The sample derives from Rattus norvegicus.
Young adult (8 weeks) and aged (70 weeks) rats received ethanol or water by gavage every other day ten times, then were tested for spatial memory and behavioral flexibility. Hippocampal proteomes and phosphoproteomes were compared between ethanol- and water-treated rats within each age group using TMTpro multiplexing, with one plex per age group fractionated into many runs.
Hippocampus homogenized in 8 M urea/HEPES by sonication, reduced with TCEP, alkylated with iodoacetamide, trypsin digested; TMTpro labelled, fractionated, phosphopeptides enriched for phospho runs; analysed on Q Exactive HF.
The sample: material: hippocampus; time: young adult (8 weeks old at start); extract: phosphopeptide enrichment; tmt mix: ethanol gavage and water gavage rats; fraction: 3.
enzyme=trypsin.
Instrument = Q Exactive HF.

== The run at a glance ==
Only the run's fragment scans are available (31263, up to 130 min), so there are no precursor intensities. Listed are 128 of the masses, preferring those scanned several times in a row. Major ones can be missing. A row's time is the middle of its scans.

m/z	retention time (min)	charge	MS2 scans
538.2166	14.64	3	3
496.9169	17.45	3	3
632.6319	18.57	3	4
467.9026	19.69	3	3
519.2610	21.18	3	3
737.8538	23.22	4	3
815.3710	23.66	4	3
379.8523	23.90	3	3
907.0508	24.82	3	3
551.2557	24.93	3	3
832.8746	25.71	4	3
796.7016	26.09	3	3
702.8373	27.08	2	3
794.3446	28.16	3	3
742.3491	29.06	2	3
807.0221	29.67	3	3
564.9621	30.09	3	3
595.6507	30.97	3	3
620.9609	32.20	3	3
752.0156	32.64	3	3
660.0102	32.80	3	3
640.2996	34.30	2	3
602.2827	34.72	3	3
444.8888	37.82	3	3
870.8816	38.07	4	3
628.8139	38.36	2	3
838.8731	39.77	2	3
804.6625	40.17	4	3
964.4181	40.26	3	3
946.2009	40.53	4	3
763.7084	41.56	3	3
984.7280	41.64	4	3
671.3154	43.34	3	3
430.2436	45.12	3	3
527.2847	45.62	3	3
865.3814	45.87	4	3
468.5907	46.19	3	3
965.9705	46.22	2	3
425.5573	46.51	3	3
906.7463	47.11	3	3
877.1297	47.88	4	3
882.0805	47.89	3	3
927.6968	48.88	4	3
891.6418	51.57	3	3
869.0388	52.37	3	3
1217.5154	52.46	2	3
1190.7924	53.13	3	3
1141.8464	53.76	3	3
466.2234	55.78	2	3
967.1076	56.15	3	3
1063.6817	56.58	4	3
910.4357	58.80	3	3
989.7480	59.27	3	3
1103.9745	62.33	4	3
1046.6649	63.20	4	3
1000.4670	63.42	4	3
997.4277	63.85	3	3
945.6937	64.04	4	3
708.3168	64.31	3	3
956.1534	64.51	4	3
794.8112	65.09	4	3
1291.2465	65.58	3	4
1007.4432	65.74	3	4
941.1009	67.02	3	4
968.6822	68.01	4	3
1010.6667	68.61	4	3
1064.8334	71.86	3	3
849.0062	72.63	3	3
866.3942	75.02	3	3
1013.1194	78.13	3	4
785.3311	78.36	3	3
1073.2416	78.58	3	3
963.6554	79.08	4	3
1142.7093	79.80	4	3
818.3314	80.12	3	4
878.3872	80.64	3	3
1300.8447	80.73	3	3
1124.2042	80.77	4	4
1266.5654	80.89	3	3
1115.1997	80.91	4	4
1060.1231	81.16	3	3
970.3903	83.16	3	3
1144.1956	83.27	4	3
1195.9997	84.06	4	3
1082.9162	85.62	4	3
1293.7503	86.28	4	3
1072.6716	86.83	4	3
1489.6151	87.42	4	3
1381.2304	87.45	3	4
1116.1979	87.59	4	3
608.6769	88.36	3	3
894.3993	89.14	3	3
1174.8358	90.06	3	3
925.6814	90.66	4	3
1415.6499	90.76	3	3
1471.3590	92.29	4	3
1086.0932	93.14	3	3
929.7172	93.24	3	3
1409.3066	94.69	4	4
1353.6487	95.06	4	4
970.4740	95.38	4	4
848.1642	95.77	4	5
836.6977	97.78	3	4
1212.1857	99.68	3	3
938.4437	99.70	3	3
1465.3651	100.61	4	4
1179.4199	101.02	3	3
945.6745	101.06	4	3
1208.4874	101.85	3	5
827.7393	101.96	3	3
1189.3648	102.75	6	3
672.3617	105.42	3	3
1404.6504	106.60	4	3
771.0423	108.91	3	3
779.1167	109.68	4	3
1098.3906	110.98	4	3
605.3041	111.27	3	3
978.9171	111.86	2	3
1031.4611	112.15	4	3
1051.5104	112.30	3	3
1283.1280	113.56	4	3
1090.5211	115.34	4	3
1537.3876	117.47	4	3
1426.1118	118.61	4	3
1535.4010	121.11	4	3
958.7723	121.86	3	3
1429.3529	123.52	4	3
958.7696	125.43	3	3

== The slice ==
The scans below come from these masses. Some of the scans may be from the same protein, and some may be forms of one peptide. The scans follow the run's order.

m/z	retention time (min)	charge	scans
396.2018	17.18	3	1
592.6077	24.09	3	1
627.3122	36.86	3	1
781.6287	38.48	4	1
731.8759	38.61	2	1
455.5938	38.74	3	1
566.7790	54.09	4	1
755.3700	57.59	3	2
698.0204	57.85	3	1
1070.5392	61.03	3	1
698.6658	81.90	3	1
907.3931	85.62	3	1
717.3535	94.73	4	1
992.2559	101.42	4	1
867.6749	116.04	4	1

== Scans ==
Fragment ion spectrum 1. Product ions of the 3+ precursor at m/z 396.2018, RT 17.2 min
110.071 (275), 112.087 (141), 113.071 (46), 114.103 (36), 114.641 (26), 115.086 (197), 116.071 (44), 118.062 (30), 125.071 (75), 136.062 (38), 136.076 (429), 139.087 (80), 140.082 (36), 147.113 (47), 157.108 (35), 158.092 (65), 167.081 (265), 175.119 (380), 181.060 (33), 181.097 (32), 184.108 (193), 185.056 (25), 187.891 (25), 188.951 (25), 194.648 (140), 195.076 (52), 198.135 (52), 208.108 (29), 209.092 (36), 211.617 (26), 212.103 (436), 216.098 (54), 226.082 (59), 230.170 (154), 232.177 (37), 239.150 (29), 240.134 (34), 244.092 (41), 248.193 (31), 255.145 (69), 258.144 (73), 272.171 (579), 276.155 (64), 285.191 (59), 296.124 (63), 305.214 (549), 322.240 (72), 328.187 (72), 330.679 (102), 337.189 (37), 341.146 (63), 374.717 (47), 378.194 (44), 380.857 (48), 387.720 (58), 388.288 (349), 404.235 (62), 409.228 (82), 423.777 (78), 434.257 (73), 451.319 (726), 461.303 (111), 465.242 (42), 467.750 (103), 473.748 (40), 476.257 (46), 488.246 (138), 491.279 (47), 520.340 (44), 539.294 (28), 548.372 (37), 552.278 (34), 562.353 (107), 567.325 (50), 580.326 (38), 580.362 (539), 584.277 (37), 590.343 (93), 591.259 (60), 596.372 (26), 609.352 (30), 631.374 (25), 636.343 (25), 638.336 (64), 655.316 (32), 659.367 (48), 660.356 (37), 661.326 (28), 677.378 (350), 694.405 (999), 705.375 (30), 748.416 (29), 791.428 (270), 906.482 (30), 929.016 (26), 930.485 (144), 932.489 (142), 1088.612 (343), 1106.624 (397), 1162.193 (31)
Interpretation: [+304.2071]-EGTRS[+79.9663]PR (confidence 75%)
Protein: Nuclear receptor co-repressor 1 (Ncor1, A0ABK0M011), if the peptide is right
Matched peaks: 112.087 is R-NH3 immonium; 157.108 is y(1)-H2O; 158.092 is y(1)-NH3; 175.119 is y(1); 255.145 is y(2)-NH3; 272.171 is y(2); 305.214 is intact tag; 328.187 is y(6)-H3PO4(2+); 374.717 is b(4)(2+); 409.228 is b(5)-H3PO4(2+); 434.257 is b(1); 491.279 is b(2)

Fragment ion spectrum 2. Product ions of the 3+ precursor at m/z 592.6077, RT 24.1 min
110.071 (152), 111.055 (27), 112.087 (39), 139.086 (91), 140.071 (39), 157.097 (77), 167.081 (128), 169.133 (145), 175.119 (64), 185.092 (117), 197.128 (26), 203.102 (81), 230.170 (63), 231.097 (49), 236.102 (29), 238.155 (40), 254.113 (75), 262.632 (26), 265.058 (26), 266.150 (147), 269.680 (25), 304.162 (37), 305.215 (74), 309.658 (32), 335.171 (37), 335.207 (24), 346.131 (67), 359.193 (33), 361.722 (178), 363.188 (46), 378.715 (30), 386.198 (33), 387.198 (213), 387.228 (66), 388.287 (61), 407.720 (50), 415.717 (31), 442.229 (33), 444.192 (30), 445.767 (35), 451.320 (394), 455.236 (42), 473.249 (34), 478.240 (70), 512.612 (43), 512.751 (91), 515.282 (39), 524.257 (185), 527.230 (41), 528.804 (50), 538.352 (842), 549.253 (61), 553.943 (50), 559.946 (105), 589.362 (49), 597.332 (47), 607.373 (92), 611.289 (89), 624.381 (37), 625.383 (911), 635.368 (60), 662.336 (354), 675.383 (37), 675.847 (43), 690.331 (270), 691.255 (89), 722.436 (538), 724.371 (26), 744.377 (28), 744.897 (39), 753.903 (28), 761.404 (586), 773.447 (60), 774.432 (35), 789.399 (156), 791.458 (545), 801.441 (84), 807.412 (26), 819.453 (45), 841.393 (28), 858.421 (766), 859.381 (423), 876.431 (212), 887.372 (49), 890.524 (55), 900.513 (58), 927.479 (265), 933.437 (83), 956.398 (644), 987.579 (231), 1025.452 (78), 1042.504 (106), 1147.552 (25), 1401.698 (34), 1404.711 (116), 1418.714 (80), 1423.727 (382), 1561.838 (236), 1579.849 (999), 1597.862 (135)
Interpretation: [+304.2071]-AT[+79.9663]TDNS[+79.9663]PSSK[+304.2071] (confidence 55%); else [+304.2071]-ATT[+79.9663]DNS[+79.9663]PSSK[+304.2071] (confidence 45%)
Protein: Neuromodulin (Gap43, P07936)
Matched peaks for the first candidate: 269.680 is y(2)(2+); 305.215 is intact tag; 361.722 is y(4)(2+); 451.320 is y(1); 538.352 is y(2); 559.946 is precursor-H3PO4(3+); 607.373 is y(3)-H2O; 625.383 is y(3); 722.436 is y(4); 789.399 is b(5)-H3PO4; 791.458 is y(5)-H3PO4; 956.398 is b(6)-H3PO4

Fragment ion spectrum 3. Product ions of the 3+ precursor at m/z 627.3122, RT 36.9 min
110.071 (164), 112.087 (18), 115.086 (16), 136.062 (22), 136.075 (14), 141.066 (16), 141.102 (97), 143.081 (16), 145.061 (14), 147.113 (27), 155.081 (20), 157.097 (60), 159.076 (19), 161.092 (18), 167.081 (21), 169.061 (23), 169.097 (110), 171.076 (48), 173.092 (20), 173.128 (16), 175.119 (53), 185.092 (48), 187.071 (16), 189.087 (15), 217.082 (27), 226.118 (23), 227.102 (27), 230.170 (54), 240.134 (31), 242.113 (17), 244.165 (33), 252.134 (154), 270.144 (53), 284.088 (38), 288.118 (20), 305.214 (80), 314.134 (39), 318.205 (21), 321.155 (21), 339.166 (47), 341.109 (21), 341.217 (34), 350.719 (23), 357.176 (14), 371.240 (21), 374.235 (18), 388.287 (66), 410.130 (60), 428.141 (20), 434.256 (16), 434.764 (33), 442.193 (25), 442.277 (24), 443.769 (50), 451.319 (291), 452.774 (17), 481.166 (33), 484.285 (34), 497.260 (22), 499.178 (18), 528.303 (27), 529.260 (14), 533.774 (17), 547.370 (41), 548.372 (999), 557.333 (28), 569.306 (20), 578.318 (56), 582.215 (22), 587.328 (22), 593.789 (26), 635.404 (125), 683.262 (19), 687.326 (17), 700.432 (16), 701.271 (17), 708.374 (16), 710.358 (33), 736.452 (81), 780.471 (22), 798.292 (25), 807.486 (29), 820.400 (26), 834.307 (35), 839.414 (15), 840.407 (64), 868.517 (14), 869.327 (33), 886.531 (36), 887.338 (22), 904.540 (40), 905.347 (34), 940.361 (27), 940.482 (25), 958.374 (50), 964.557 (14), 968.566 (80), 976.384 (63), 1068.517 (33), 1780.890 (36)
Interpretation: EGDGSATTDAAPATSPK[+304.2071] (confidence 99%)
Protein: Neuromodulin (Gap43, P07936)
Matched peaks: 115.086 is internal-AA-CO; 141.102 is internal-AP-CO; 143.081 is internal-AA; 145.061 is internal-GS; 155.081 is internal-AT-H2O; 157.097 is internal-SP-CO; 159.076 is a(2); 161.092 is internal-TS-CO; 167.081 is internal-SP-H2O; 169.061 is b(2)-H2O; 169.097 is internal-AP; 171.076 is internal-TS-H2O; 173.092 is internal-AT; 185.092 is internal-SP; 187.071 is b(2); 189.087 is internal-TS; 217.082 is internal-TD; 240.134 is internal-AAP; 252.134 is internal-PAT-H2O; 270.144 is internal-PAT; 284.088 is b(3)-H2O; 288.118 is internal-TDA; 305.214 is intact tag; 318.205 is y(3)(2+); 341.109 is b(4)-H2O; 357.176 is internal-PATS; 428.141 is b(5)-H2O; 443.769 is y(6)-H2O(2+); 451.319 is y(1); 452.774 is y(6)(2+); 499.178 is b(6)-H2O; 548.372 is y(2); 635.404 is y(3); 701.271 is b(8)-H2O; 736.452 is y(4); 807.486 is y(5); 834.307 is b(9); 886.531 is y(6)-H2O; 887.338 is b(10)-H2O; 904.540 is y(6); 905.347 is b(10); 958.374 is b(11)-H2O; 976.384 is b(11)

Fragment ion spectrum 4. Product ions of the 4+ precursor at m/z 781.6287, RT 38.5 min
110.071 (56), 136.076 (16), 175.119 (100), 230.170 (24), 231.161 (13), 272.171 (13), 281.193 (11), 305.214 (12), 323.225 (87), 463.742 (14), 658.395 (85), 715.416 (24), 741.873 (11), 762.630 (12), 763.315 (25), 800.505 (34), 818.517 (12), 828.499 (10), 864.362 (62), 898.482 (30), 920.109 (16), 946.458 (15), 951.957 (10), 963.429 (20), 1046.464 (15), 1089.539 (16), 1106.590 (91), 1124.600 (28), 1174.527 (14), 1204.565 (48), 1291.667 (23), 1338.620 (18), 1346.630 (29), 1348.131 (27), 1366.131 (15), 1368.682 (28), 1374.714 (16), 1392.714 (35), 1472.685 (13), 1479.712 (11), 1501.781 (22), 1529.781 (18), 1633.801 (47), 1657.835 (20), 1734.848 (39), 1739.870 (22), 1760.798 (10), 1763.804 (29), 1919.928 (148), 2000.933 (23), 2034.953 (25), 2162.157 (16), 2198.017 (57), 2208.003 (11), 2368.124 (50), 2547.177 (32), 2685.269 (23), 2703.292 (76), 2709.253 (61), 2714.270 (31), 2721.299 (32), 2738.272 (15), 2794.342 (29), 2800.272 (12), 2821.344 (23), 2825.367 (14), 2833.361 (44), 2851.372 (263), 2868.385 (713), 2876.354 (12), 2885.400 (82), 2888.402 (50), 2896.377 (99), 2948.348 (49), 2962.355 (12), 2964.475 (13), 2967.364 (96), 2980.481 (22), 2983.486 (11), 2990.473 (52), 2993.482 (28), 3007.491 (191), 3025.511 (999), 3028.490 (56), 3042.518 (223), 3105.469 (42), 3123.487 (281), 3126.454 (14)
Interpretation: no peptide assigned

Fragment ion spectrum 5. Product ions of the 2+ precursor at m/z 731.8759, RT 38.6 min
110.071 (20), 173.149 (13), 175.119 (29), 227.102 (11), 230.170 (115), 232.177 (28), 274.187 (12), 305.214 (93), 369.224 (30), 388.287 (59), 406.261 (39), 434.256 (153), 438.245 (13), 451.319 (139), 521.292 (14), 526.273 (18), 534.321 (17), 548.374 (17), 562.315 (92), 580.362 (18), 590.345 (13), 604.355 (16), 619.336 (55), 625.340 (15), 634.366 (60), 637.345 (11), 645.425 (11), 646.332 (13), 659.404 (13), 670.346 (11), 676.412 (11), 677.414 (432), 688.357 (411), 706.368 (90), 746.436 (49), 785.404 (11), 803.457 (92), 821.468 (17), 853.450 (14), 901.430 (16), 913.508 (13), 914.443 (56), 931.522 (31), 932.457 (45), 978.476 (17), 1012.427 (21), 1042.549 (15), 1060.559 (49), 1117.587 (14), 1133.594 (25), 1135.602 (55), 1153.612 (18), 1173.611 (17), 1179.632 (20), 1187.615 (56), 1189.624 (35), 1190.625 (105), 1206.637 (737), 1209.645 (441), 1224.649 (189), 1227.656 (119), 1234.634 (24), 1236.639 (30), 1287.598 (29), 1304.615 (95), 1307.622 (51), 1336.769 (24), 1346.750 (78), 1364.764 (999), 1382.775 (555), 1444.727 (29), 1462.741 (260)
Interpretation: [+304.2071]-EQGS[+79.9663]PEK[+304.2071] (confidence 99%)
Protein: Potassium voltage-gated channel subfamily B member 1 (Kcnb1, P15387)
Matched peaks: 305.214 is intact tag; 406.261 is a(1); 434.256 is b(1); 451.319 is y(1); 534.321 is a(2); 562.315 is b(2); 580.362 is y(2); 619.336 is b(3); 659.404 is y(3)-H2O; 677.414 is y(3); 688.357 is b(4)-H3PO4; 746.436 is y(4)-H3PO4; 785.404 is b(5)-H3PO4; 803.457 is y(5)-H3PO4; 901.430 is y(5); 931.522 is y(6)-H3PO4; 1012.427 is b(6); 1462.741 is precursor

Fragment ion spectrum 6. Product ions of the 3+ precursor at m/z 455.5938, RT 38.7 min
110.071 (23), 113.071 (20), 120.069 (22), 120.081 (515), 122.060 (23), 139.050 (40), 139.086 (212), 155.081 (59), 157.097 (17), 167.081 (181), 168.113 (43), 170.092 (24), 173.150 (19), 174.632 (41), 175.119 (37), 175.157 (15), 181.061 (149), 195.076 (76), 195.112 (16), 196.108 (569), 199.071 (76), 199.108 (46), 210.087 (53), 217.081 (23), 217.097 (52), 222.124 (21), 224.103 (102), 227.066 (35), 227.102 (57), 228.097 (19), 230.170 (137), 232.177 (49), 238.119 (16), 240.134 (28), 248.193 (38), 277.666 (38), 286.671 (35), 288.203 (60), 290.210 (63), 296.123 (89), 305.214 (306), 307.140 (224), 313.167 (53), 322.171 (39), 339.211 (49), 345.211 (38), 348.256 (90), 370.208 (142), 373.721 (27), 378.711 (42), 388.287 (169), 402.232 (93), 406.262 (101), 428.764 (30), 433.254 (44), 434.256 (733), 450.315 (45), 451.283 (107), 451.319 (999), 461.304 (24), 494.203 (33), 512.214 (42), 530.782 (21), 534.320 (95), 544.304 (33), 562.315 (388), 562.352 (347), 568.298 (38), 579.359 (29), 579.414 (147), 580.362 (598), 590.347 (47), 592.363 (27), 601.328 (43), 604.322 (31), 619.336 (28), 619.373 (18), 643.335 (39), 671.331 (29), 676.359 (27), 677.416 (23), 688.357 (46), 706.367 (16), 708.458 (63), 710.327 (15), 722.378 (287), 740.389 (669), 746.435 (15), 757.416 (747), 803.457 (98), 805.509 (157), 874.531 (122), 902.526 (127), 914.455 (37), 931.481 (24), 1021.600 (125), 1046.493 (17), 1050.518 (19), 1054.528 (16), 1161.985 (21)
Relative to scan 5, the neutral mass is about 97.98 Da lighter. Shared peaks include that scan's b(1), b(2), b(3), y(1), y(2) and y(3). Moved by the same mass: scan 5's b(6) to 914.455, y(5) to 803.457.
Interpretation: [+304.2071]-EQGS[-18.0106]PEK[+304.2071] (confidence 90%)
Protein: Potassium voltage-gated channel subfamily B member 1 (Kcnb1, P15387)
Matched peaks: 224.103 is internal-GS[-18.0106]P; 296.123 is internal-S[-18.0106]PE; 305.214 is intact tag; 339.211 is y(3)(2+); 373.721 is y(4)(2+); 402.232 is y(5)(2+); 406.262 is a(1); 434.256 is b(1); 451.319 is y(1); 534.320 is a(2); 544.304 is b(2)-H2O; 562.315 is b(2); 562.352 is y(2)-H2O; 580.362 is y(2); 601.328 is b(3)-H2O; 619.336 is b(3); 671.331 is b(4)-NH3; 677.416 is y(3); 688.357 is b(4); 746.435 is y(4); 803.457 is y(5); 914.455 is b(6)

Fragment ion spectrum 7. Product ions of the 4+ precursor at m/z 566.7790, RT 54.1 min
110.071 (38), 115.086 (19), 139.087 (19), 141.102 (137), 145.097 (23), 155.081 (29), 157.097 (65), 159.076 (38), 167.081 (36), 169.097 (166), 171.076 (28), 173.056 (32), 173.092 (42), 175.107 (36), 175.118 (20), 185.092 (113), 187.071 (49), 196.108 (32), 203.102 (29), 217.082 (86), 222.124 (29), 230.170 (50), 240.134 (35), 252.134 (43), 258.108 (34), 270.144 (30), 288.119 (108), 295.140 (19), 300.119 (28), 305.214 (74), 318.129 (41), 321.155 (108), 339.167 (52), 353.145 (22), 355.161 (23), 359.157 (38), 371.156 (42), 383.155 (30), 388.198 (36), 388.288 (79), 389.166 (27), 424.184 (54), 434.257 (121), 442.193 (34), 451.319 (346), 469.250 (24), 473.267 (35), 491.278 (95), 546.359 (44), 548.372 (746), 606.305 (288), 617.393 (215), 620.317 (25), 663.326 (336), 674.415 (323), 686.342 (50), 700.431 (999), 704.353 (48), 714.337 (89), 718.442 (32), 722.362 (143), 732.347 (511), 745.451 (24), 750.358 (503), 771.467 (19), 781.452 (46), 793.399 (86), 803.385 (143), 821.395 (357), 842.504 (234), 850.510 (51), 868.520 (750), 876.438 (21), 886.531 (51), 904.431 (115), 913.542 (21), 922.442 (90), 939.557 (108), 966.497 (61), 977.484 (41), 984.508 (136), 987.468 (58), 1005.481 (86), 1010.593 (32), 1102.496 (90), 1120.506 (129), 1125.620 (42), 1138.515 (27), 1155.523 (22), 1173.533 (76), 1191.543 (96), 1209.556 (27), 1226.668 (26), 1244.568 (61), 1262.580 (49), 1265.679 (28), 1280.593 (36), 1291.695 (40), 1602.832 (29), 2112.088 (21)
Interpretation: [+304.2071]-EGDGSATTDAAPATS[+79.9663]PK[+304.2071] (confidence 95%)
Protein: Neuromodulin (Gap43, P07936)
Matched peaks: 141.102 is internal-AP-CO; 145.097 is internal-AT-CO; 155.081 is internal-AT-H2O; 159.076 is internal-SA; 169.097 is internal-AP; 173.056 is internal-GD; 173.092 is internal-AT; 175.107 is internal-TT-CO; 185.092 is internal-TT-H2O; 187.071 is internal-DA; 203.102 is internal-TT; 217.082 is internal-TD; 240.134 is internal-AAP; 252.134 is internal-PAT-H2O; 258.108 is internal-DAA; 270.144 is internal-PAT; 288.119 is internal-TDA; 300.119 is internal-TTD-H2O; 305.214 is intact tag; 318.129 is internal-TTD; 355.161 is internal-DAAP; 359.157 is internal-TDAA; 389.166 is internal-ATTD; 434.257 is b(1); 451.319 is y(1); 473.267 is b(2)-H2O; 491.278 is b(2); 548.372 is y(2); 606.305 is b(3); 617.393 is y(3)-H3PO4; 663.326 is b(4); 718.442 is y(4)-H3PO4; 722.362 is y(11)(2+); 732.347 is b(5)-H2O; 750.358 is b(5); 793.399 is a(6); 803.385 is b(6)-H2O; 821.395 is b(6); 886.531 is y(6)-H3PO4; 904.431 is b(7)-H2O; 922.442 is b(7); 966.497 is y(6)-H2O; 984.508 is y(6); 1005.481 is b(8)-H2O; 1120.506 is b(9)-H2O; 1138.515 is b(9); 1191.543 is b(10)-H2O; 1209.556 is b(10); 1262.580 is b(11)-H2O; 1280.593 is b(11)

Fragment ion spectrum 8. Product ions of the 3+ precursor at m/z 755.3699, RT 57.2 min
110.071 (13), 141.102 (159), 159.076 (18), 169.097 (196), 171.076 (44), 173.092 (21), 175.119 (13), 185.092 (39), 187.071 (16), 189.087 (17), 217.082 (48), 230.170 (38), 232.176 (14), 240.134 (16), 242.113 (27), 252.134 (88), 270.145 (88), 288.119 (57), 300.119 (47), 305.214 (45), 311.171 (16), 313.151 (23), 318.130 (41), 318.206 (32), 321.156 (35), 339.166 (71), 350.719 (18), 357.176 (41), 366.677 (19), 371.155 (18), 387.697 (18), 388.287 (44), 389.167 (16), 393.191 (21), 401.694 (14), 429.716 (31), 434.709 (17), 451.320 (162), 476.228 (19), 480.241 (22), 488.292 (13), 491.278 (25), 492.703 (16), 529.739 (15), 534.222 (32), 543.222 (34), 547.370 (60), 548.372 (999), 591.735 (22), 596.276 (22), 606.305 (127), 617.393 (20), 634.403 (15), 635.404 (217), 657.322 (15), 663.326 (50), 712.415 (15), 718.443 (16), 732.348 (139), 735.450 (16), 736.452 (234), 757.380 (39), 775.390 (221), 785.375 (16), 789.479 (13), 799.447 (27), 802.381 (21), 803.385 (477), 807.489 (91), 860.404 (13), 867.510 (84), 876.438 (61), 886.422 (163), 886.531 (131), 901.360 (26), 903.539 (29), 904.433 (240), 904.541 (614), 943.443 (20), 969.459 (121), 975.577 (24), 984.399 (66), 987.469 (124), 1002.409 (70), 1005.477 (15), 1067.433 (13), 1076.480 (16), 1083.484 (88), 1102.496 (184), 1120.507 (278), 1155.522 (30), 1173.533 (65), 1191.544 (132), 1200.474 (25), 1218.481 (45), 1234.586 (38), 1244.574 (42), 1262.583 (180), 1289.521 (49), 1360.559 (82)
Same neutral mass as scan 7, in a different charge state, but 3 min later. A modification may sit on another residue here, which would move the fragments between the two sites. The peaks in common include that scan's b(2), b(3), b(4), y(1) and y(2).
Interpretation: [+304.2071]-EGDGS[+79.9663]ATTDAAPATSPK[+304.2071] (confidence 99%)
Protein: Neuromodulin (Gap43, P07936)
Matched peaks: 141.102 is internal-AP-CO; 159.076 is internal-DA-CO; 169.097 is internal-AP; 171.076 is internal-TS-H2O; 173.092 is internal-AT; 185.092 is internal-SP; 187.071 is internal-DA; 189.087 is internal-TS; 217.082 is internal-TD; 240.134 is internal-AAP; 252.134 is internal-PAT-H2O; 270.145 is internal-PAT; 288.119 is internal-TDA; 300.119 is internal-TTD-H2O; 305.214 is intact tag; 311.171 is internal-AAPA; 318.130 is internal-TTD; 318.206 is y(3)(2+); 357.176 is internal-PATS; 389.167 is internal-ATTD; 451.320 is y(1); 488.292 is y(7)(2+); 491.278 is b(2); 548.372 is y(2); 606.305 is b(3); 617.393 is y(3)-H2O; 635.404 is y(3); 663.326 is b(4); 718.443 is y(4)-H2O; 732.348 is b(5)-H3PO4; 736.452 is y(4); 789.479 is y(5)-H2O; 803.385 is b(6)-H3PO4; 807.489 is y(5); 886.531 is y(6)-H2O; 901.360 is b(6); 904.433 is b(7)-H3PO4; 904.541 is y(6); 975.577 is y(7); 984.399 is b(7)-H2O; 1002.409 is b(7); 1005.477 is b(8)-H3PO4; 1120.507 is b(9)-H3PO4; 1191.544 is b(10)-H3PO4; 1200.474 is b(9)-H2O; 1218.481 is b(9); 1262.583 is b(11)-H3PO4; 1289.521 is b(10); 1360.559 is b(11)

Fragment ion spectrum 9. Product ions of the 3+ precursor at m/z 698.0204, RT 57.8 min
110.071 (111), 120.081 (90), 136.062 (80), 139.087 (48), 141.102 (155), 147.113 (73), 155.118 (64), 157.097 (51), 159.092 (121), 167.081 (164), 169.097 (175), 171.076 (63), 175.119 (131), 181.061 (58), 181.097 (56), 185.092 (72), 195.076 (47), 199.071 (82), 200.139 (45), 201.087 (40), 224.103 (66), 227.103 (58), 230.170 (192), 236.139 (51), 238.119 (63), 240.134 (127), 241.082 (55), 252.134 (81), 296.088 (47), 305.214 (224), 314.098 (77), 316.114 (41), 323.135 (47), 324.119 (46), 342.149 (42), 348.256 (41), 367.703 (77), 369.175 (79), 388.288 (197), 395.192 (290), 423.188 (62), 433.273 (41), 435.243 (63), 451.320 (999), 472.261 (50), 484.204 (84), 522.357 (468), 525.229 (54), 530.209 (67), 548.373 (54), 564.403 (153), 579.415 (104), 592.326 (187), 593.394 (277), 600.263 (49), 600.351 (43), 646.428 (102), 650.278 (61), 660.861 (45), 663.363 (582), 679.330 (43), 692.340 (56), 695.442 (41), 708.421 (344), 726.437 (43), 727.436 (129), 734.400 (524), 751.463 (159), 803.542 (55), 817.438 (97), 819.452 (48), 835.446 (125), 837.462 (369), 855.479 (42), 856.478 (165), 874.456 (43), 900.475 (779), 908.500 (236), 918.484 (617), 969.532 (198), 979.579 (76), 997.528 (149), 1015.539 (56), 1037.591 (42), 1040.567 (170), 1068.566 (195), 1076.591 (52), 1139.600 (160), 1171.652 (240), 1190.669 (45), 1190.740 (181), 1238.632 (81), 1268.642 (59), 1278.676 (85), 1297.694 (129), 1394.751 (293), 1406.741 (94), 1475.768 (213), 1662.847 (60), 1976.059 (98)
Interpretation: [+304.2071]-TDAAATT[+79.9663]PAAEDAAK[+304.2071] (confidence 98%)
Protein: Neuromodulin (Gap43, P07936)
Matched peaks: 240.134 is internal-PAA; 305.214 is intact tag; 316.114 is internal-AED; 369.175 is internal-PAAE; 451.320 is y(1); 484.204 is internal-PAAED; 522.357 is y(2); 592.326 is b(3); 593.394 is y(3); 663.363 is b(4); 692.340 is precursor-NH3(3+); 708.421 is y(4); 734.400 is b(5); 817.438 is b(6)-H2O; 819.452 is y(5)-H2O; 835.446 is b(6); 837.462 is y(5); 908.500 is y(6); 918.484 is b(7)-H3PO4; 1015.539 is b(8)-H3PO4; 1076.591 is y(8)

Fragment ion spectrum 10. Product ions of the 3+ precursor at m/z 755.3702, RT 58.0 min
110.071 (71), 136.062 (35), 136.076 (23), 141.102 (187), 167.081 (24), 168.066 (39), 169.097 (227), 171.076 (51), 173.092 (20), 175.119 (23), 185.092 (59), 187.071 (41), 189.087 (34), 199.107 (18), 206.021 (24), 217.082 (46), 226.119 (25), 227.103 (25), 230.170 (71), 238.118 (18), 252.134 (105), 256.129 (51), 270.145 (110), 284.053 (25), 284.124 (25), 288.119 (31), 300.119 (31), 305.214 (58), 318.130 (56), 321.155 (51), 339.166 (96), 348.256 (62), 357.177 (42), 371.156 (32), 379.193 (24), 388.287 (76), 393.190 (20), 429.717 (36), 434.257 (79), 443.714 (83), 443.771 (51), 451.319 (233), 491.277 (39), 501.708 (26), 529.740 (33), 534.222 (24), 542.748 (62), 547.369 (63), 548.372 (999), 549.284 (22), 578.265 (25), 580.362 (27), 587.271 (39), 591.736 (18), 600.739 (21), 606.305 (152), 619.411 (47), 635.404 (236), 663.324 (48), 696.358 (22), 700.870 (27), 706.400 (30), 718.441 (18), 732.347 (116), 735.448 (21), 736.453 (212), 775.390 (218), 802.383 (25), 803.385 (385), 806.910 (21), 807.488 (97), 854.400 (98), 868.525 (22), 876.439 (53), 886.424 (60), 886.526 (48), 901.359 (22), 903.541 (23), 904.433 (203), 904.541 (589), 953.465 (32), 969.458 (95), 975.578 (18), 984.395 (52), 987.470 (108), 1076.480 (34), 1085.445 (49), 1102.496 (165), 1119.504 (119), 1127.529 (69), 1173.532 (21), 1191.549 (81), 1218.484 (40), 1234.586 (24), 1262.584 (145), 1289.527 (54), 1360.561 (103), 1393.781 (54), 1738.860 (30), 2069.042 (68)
The same precursor as scan 8. The peaks in common include that scan's b(11), y(1), y(2), y(3), y(4), y(5), y(6) and y(7).
Interpretation: [+304.2071]-EGDGS[+79.9663]ATTDAAPATSPK[+304.2071] (confidence 99%)
Protein: Neuromodulin (Gap43, P07936)
Matched peaks: 141.102 is internal-AP-CO; 167.081 is internal-SP-H2O; 169.097 is internal-AP; 171.076 is internal-TS-H2O; 173.092 is internal-AT; 185.092 is internal-SP; 187.071 is internal-DA; 189.087 is internal-TS; 217.082 is internal-TD; 252.134 is internal-PAT-H2O; 270.145 is internal-PAT; 288.119 is internal-TDA; 300.119 is internal-TTD-H2O; 305.214 is intact tag; 318.130 is internal-TTD; 357.177 is internal-PATS; 434.257 is b(1); 443.771 is y(6)-H2O(2+); 451.319 is y(1); 491.277 is b(2); 548.372 is y(2); 606.305 is b(3); 635.404 is y(3); 663.324 is b(4); 718.441 is y(4)-H2O; 732.347 is b(5)-H3PO4; 736.453 is y(4); 803.385 is b(6)-H3PO4; 807.488 is y(5); 886.526 is y(6)-H2O; 901.359 is b(6); 904.433 is b(7)-H3PO4; 904.541 is y(6); 975.578 is y(7); 984.395 is b(7)-H2O; 1085.445 is b(8)-H2O; 1191.549 is b(10)-H3PO4; 1218.484 is b(9); 1262.584 is b(11)-H3PO4; 1289.527 is b(10); 1360.561 is b(11)

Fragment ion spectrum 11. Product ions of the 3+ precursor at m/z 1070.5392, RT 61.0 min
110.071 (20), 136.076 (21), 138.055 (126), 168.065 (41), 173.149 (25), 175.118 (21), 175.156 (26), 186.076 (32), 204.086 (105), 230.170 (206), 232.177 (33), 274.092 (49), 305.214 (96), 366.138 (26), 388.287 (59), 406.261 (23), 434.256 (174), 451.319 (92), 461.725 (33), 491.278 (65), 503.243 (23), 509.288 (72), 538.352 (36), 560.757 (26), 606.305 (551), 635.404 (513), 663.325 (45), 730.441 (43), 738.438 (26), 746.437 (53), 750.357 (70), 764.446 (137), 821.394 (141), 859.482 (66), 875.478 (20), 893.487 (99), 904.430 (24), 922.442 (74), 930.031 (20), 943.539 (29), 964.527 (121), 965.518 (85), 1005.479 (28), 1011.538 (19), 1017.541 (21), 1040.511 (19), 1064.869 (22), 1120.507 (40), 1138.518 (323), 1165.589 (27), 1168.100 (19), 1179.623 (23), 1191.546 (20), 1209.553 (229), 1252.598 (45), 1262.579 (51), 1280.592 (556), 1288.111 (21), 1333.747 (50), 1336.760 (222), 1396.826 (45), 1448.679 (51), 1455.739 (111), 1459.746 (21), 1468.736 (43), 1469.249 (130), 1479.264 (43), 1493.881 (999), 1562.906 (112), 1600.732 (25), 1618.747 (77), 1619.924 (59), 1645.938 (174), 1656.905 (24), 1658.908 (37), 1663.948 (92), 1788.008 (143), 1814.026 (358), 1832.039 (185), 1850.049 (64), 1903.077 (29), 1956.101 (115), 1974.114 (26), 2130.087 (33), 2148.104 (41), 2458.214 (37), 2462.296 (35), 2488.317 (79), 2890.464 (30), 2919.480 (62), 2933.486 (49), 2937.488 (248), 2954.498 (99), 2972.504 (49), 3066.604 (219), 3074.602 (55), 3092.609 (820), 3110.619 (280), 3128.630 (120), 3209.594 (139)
Against scan 10, the neutral mass is about 945.51 Da heavier. Recurring here: scan 10's b(1), b(2), b(3), b(4) and y(1). Moved by the same mass: that scan's y(2) to 1493.881 (y(8) here).
Interpretation: [+304.2071]-EGDGSATTDAAPATS[+79.9663]PK[+304.2071]AEEPSK[+304.2071] (confidence 98%)
Protein: Neuromodulin (Gap43, P07936)
Matched peaks: 305.214 is intact tag; 406.261 is a(1); 434.256 is b(1); 451.319 is y(1); 491.278 is b(2); 538.352 is y(2); 606.305 is b(3); 635.404 is y(3); 663.325 is b(4); 730.441 is internal-PK[+304.2071]AE; 738.438 is y(8)-H2O(2+); 746.437 is y(4)-H2O; 750.357 is b(5); 764.446 is y(4); 821.394 is b(6); 859.482 is internal-PK[+304.2071]AEE; 875.478 is y(5)-H2O; 893.487 is y(5); 904.430 is b(7)-H2O; 922.442 is b(7); 964.527 is y(6); 965.518 is y(12)(2+); 1005.479 is b(8)-H2O; 1064.869 is precursor-NH3(3+); 1120.507 is b(9)-H2O; 1138.518 is b(9); 1191.546 is b(10)-H2O; 1209.553 is b(10); 1252.598 is a(11); 1262.579 is b(11)-H2O; 1280.592 is b(11); 1288.111 is b(20)(2+); 1396.826 is y(7); 1448.679 is b(13); 1493.881 is y(8); 1562.906 is y(9)-H3PO4; 1618.747 is b(15)-H3PO4; 1663.948 is y(10)-H3PO4; 1832.039 is y(12)-H3PO4; 1903.077 is y(13)-H3PO4; 1974.114 is y(14)-H3PO4; 2148.104 is b(17)-H3PO4; 3209.594 is precursor

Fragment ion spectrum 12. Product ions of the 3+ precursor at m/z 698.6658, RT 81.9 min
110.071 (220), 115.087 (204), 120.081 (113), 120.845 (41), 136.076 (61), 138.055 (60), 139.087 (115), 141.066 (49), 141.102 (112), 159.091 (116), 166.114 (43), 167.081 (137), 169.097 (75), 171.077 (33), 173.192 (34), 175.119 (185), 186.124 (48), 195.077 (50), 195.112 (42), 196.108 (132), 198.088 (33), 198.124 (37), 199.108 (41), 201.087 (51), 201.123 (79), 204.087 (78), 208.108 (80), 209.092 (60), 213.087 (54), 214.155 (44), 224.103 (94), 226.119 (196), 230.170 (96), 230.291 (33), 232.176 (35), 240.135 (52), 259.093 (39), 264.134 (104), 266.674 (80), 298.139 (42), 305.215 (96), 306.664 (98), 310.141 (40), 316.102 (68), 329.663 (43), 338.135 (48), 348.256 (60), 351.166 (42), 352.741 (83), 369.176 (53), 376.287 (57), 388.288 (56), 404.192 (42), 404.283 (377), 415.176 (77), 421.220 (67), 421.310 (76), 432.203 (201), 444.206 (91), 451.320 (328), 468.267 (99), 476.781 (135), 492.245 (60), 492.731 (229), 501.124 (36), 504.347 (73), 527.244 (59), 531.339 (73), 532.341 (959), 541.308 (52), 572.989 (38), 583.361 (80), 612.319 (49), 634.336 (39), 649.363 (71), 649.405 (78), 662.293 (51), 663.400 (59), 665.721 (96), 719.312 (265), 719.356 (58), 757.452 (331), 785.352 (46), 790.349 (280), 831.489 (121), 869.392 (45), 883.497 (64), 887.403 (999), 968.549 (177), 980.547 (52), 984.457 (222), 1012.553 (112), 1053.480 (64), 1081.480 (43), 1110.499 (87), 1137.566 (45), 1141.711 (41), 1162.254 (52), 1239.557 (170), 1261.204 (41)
Interpretation: [+304.2071]-VQPQWS[+79.9663]PPAGTEPC[+57.0215]R (confidence 99%)
Protein: Cysteine--tRNA ligase, cytoplasmic (Cars1, A6HYC6)
Matched peaks: 141.102 is internal-PA-CO; 159.091 is W immonium; 169.097 is internal-PA; 175.119 is y(1); 195.112 is internal-PP; 198.124 is internal-QP-CO; 226.119 is internal-QP; 305.215 is intact tag; 376.287 is a(1); 404.283 is b(1); 415.176 is y(3)-NH3; 432.203 is y(3); 444.206 is y(8)(2+); 492.731 is y(9)(2+); 504.347 is a(2); 527.244 is y(10)-H3PO4(2+); 532.341 is b(2); 662.293 is y(5); 719.312 is y(6); 757.452 is b(4); 790.349 is y(7); 869.392 is y(8)-H2O; 887.403 is y(8); 984.457 is y(9); 1012.553 is b(6)-H3PO4; 1053.480 is y(10)-H3PO4; 1239.557 is y(11)-H3PO4

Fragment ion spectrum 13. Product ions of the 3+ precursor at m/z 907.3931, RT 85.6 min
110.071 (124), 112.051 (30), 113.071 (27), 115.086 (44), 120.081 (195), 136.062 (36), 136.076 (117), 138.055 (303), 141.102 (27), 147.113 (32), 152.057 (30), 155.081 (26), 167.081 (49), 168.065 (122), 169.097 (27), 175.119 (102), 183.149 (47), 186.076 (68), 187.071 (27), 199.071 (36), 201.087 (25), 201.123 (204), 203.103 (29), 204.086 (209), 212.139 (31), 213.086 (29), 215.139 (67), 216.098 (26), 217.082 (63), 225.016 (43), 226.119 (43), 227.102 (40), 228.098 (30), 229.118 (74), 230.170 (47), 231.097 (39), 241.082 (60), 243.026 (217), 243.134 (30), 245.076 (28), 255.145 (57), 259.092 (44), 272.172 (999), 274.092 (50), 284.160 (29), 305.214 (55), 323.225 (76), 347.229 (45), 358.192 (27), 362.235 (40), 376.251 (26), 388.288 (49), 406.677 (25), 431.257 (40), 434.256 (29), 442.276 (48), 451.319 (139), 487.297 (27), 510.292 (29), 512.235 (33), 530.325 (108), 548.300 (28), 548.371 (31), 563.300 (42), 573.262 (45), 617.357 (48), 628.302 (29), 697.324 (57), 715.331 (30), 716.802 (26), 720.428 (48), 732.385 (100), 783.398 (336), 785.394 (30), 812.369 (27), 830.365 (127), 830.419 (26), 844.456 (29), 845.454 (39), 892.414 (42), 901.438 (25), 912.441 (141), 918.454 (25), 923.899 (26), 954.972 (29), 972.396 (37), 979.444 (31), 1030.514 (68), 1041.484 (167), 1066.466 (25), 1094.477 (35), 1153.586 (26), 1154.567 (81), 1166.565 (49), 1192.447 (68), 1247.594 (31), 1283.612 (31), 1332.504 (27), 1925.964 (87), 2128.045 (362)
Interpretation: [+304.2071]-GS[+79.9663]VSDC[+57.0215]SDGTSELEEPLGEDPR (confidence 99%)
Protein: Ets2 repressor factor (Erf, A0ABK0LUR4)
Matched peaks: 175.119 is y(1); 255.145 is y(2)-NH3; 272.172 is y(2); 305.214 is intact tag; 362.235 is b(1); 431.257 is b(2)-H3PO4; 512.235 is y(9)-H2O(2+); 530.325 is b(3)-H3PO4; 573.262 is y(5); 617.357 is b(4)-H3PO4; 628.302 is b(3); 697.324 is b(4)-H2O; 715.331 is b(4); 732.385 is b(5)-H3PO4; 783.398 is y(7); 830.365 is b(5); 892.414 is b(6)-H3PO4; 912.441 is y(8); 979.444 is b(7)-H3PO4; 1041.484 is y(9); 1094.477 is b(8)-H3PO4; 1154.567 is y(10); 1192.447 is b(8); 1283.612 is y(11); 1332.504 is b(10)-H2O

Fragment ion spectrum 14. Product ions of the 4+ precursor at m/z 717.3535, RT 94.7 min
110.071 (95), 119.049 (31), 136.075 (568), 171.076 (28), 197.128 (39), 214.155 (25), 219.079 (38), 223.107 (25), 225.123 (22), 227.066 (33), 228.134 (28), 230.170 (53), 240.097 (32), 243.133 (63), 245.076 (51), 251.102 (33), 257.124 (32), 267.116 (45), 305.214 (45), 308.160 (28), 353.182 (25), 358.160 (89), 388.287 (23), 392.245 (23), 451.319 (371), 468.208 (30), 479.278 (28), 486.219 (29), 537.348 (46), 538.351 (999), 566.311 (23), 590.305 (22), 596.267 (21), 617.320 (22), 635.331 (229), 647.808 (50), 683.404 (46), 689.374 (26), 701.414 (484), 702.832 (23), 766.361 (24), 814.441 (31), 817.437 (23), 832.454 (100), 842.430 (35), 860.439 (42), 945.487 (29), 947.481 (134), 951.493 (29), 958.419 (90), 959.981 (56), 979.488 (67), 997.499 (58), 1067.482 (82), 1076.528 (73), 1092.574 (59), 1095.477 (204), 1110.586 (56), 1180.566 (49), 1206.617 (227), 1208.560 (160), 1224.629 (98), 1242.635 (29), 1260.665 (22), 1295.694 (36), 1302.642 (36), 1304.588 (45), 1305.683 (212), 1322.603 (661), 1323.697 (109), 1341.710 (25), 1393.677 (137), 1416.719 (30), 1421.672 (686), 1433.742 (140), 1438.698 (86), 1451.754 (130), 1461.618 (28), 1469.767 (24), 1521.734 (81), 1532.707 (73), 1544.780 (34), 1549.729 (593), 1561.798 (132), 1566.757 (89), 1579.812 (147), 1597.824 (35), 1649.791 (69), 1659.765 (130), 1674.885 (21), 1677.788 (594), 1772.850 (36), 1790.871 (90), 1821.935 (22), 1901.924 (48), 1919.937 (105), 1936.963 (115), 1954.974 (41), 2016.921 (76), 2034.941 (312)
Interpretation: [+304.2071]-SSSS[+79.9663]PQHLNVQQLEDMYSK[+304.2071] (confidence 98%)
Protein: Potassium voltage-gated channel subfamily B member 1 (Kcnb1, P15387)
Matched peaks: 110.071 is H immonium; 136.075 is Y immonium; 223.107 is internal-YS-CO; 225.123 is internal-LE-H2O; 227.066 is internal-ED-H2O; 228.134 is internal-LN; 243.133 is internal-LE; 245.076 is internal-ED; 251.102 is internal-YS; 257.124 is internal-QQ; 305.214 is intact tag; 358.160 is internal-LED; 392.245 is b(1); 451.319 is y(1); 479.278 is b(2); 486.219 is internal-QLED; 538.351 is y(2); 566.311 is b(3); 590.305 is internal-PQHLN; 596.267 is b(8)-NH3(2+); 635.331 is b(4)-H3PO4; 683.404 is y(3)-H2O; 689.374 is internal-PQHLNV; 701.414 is y(3); 702.832 is b(10)-NH3(2+); 766.361 is b(11)-H2O(2+); 814.441 is y(4)-H2O; 832.454 is y(4); 860.439 is b(6)-H3PO4; 947.481 is y(5); 958.419 is b(6); 997.499 is b(7)-H3PO4; 1067.482 is a(7); 1076.528 is y(6); 1095.477 is b(7); 1110.586 is b(8)-H3PO4; 1180.566 is a(8); 1208.560 is b(8); 1224.629 is b(9)-H3PO4; 1304.588 is b(9)-H2O; 1322.603 is b(9); 1323.697 is b(10)-H3PO4; 1393.677 is a(10); 1421.672 is b(10); 1451.754 is b(11)-H3PO4; 1521.734 is a(11); 1532.707 is b(11)-NH3; 1544.780 is y(10); 1549.729 is b(11); 1579.812 is b(12)-H3PO4; 1649.791 is a(12); 1659.765 is b(12)-H2O; 1677.788 is b(12); 1772.850 is b(13)-H2O; 1790.871 is b(13); 1821.935 is b(14)-H3PO4; 1936.963 is b(15)-H3PO4; 2016.921 is b(15)-H2O; 2034.941 is b(15)

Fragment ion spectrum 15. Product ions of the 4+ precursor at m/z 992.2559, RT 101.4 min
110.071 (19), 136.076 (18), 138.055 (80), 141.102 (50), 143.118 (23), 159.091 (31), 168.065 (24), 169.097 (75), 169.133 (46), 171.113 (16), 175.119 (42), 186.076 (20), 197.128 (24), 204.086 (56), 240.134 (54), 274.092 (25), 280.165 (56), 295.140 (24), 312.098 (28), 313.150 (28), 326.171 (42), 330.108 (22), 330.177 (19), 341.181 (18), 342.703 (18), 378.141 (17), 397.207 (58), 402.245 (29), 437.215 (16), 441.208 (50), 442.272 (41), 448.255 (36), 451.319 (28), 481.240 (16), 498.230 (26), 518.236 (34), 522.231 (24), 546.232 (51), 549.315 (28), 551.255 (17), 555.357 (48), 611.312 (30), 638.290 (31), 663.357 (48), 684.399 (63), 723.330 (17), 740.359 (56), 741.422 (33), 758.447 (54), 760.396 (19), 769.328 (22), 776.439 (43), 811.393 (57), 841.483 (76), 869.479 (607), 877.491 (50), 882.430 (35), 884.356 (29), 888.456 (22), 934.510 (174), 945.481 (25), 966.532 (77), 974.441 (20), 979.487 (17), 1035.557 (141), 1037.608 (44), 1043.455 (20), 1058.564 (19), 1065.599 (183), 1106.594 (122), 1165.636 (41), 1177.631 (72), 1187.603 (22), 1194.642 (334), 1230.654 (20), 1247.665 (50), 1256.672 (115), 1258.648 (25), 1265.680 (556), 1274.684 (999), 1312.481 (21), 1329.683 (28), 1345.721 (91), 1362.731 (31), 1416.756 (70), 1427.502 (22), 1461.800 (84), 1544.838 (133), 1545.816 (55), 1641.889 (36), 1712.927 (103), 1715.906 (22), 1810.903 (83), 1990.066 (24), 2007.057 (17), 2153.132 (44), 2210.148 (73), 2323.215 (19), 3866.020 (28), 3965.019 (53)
Interpretation: [+304.2071]-HLEGQPVEAPVT[+79.9663]PAPSQQGLEAAPAATGTLNFGGIR (confidence 98%)
Protein: V-type proton ATPase subunit a (Atp6v0a1, A0ABK0LQM6)
Matched peaks: 110.071 is H immonium; 141.102 is internal-AP-CO; 143.118 is internal-GL-CO; 169.097 is internal-AP; 169.133 is internal-PV-CO; 171.113 is internal-GL; 175.119 is y(1); 197.128 is internal-PV; 240.134 is internal-AAP; 295.140 is internal-PSQ-H2O; 313.150 is internal-PSQ; 326.171 is internal-PVE; 341.181 is internal-PAAT; 342.703 is b(3)(2+); 378.141 is internal-PVT[+79.9663]; 397.207 is internal-PVEA; 402.245 is y(4); 441.208 is internal-PSQQ; 442.272 is b(1); 481.240 is internal-PAPSQ; 498.230 is internal-PSQQG; 546.232 is internal-PVT[+79.9663]PA; 549.315 is y(5); 555.357 is b(2); 611.312 is internal-PSQQGL; 663.357 is y(6); 684.399 is b(3); 741.422 is b(4); 776.439 is y(7); 841.483 is a(5); 869.479 is b(5); 877.491 is y(8); 934.510 is y(9); 945.481 is b(15)-H2O(2+); 966.532 is b(6); 1035.557 is y(10); 1037.608 is a(7); 1065.599 is b(7); 1106.594 is y(11); 1177.631 is y(12); 1194.642 is b(8); 1247.665 is b(9)-H2O; 1256.672 is y(13)-H2O; 1265.680 is b(9); 1274.684 is y(13); 1345.721 is y(14); 1362.731 is b(10); 1416.756 is y(15); 1461.800 is b(11); 1544.838 is b(12)-H3PO4; 1641.889 is b(13)-H3PO4; 1712.927 is b(14)-H3PO4; 1715.906 is y(18); 1810.903 is b(14); 2153.132 is b(18)-H3PO4; 2210.148 is b(19)-H3PO4; 2323.215 is b(20)-H3PO4

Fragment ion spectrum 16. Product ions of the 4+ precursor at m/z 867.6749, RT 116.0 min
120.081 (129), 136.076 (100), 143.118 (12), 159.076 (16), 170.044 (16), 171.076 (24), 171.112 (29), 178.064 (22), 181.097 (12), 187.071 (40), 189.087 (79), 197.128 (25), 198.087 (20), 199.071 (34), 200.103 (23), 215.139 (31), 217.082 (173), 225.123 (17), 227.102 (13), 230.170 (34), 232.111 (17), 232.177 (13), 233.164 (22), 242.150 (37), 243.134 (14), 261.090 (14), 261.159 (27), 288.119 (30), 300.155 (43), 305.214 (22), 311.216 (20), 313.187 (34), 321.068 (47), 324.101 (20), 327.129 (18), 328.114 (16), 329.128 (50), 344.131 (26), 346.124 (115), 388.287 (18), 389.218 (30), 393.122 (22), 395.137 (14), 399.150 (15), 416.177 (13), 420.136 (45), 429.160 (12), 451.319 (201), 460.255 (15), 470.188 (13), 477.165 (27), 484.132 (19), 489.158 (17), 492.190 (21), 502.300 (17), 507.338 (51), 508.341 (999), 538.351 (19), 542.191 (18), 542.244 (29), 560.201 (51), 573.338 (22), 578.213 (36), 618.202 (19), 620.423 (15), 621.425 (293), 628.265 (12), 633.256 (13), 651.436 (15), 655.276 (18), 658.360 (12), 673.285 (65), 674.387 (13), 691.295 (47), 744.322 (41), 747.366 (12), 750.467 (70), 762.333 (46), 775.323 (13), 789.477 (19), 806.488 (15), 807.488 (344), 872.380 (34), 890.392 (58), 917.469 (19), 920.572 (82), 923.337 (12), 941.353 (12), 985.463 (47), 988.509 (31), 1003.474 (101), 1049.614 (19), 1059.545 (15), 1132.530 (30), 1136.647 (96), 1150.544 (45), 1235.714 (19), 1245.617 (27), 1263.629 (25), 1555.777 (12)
Interpretation: SEEMTLAQLFLQSEAAYC[+57.0215]C[+57.0215]VSELGELGK[+304.2071] (confidence 99%)
Protein: V-type proton ATPase subunit a (Atp6v0a1, A0ABK0LQM6)
Matched peaks: 120.081 is F immonium; 136.076 is Y immonium; 143.118 is internal-LG-CO; 159.076 is internal-GE-CO; 171.112 is internal-LG; 187.071 is internal-GE; 189.087 is a(2); 197.128 is internal-TL-H2O; 199.071 is b(2)-H2O; 200.103 is internal-AQ; 215.139 is internal-TL; 217.082 is b(2); 225.123 is internal-EL-H2O; 233.164 is internal-LF-CO; 242.150 is internal-QL; 243.134 is internal-EL; 261.090 is internal-EM; 261.159 is internal-LF; 288.119 is internal-SEA; 300.155 is internal-ELG; 305.214 is intact tag; 311.216 is y(3)(2+); 313.187 is internal-LAQ; 321.068 is internal-C[+57.0215]C[+57.0215]; 324.101 is internal-YC[+57.0215]; 328.114 is b(3)-H2O; 346.124 is b(3); 389.218 is internal-QLF; 395.137 is internal-AYC[+57.0215]; 416.177 is internal-QSEA; 420.136 is internal-C[+57.0215]C[+57.0215]V; 451.319 is y(1); 460.255 is internal-AQLF; 477.165 is b(4); 484.132 is internal-YC[+57.0215]C[+57.0215]; 502.300 is internal-QLFL; 508.341 is y(2); 560.201 is b(5)-H2O; 578.213 is b(5); 621.425 is y(3); 673.285 is b(6)-H2O; 691.295 is b(6); 744.322 is b(7)-H2O; 750.467 is y(4); 762.333 is b(7); 789.477 is y(5)-H2O; 807.488 is y(5); 872.380 is b(8)-H2O; 890.392 is b(8); 920.572 is y(6); 985.463 is b(9)-H2O; 1003.474 is b(9); 1049.614 is y(7); 1132.530 is b(10)-H2O; 1136.647 is y(8); 1150.544 is b(10); 1235.714 is y(9); 1245.617 is b(11)-H2O; 1263.629 is b(11); 1555.777 is y(11)

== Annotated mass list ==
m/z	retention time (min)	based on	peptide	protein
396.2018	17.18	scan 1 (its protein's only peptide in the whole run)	[+304.2071]-EGTRS[+79.9663]PR (uncertain)	Ncor1, if the peptide is right (rests on one peptide)
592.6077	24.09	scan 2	[+304.2071]-AT[+79.9663]TDNS[+79.9663]PSSK[+304.2071] (site uncertain)	Gap43
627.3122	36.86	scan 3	EGDGSATTDAAPATSPK[+304.2071]	Gap43
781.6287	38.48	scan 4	unassigned	-
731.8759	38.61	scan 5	[+304.2071]-EQGS[+79.9663]PEK[+304.2071]	Kcnb1
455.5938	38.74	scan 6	[+304.2071]-EQGS[-18.0106]PEK[+304.2071]	Kcnb1
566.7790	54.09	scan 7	[+304.2071]-EGDGSATTDAAPATS[+79.9663]PK[+304.2071]	Gap43
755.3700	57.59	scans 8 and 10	[+304.2071]-EGDGS[+79.9663]ATTDAAPATSPK[+304.2071]	Gap43
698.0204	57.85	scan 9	[+304.2071]-TDAAATT[+79.9663]PAAEDAAK[+304.2071]	Gap43
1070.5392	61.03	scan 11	[+304.2071]-EGDGSATTDAAPATS[+79.9663]PK[+304.2071]AEEPSK[+304.2071]	Gap43
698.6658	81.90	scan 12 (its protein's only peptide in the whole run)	[+304.2071]-VQPQWS[+79.9663]PPAGTEPC[+57.0215]R	Cars1 (rests on one peptide)
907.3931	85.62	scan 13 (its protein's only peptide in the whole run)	[+304.2071]-GS[+79.9663]VSDC[+57.0215]SDGTSELEEPLGEDPR	Erf (rests on one peptide)
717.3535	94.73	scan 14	[+304.2071]-SSSS[+79.9663]PQHLNVQQLEDMYSK[+304.2071]	Kcnb1
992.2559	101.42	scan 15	[+304.2071]-HLEGQPVEAPVT[+79.9663]PAPSQQGLEAAPAATGTLNFGGIR	Atp6v0a1
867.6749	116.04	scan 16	SEEMTLAQLFLQSEAAYC[+57.0215]C[+57.0215]VSELGELGK[+304.2071]	Atp6v0a1

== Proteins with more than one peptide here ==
- Scans 2, 3, 7, 8, 9, 10 and 11: 4 peptides of Neuromodulin (Gap43, P07936). These scans cover residues 82-104, 137-146 and 166-180 of its 226 residues.
- Scans 5, 6 and 14: 2 peptides of Potassium voltage-gated channel subfamily B member 1 (Kcnb1, P15387). These scans cover residues 508-514 and 517-535 of its 857 residues.
- Scans 15 and 16: 2 peptides of V-type proton ATPase subunit a (Atp6v0a1, A0ABK0LQM6). These scans cover residues 7-34 and 668-703 of its 863 residues.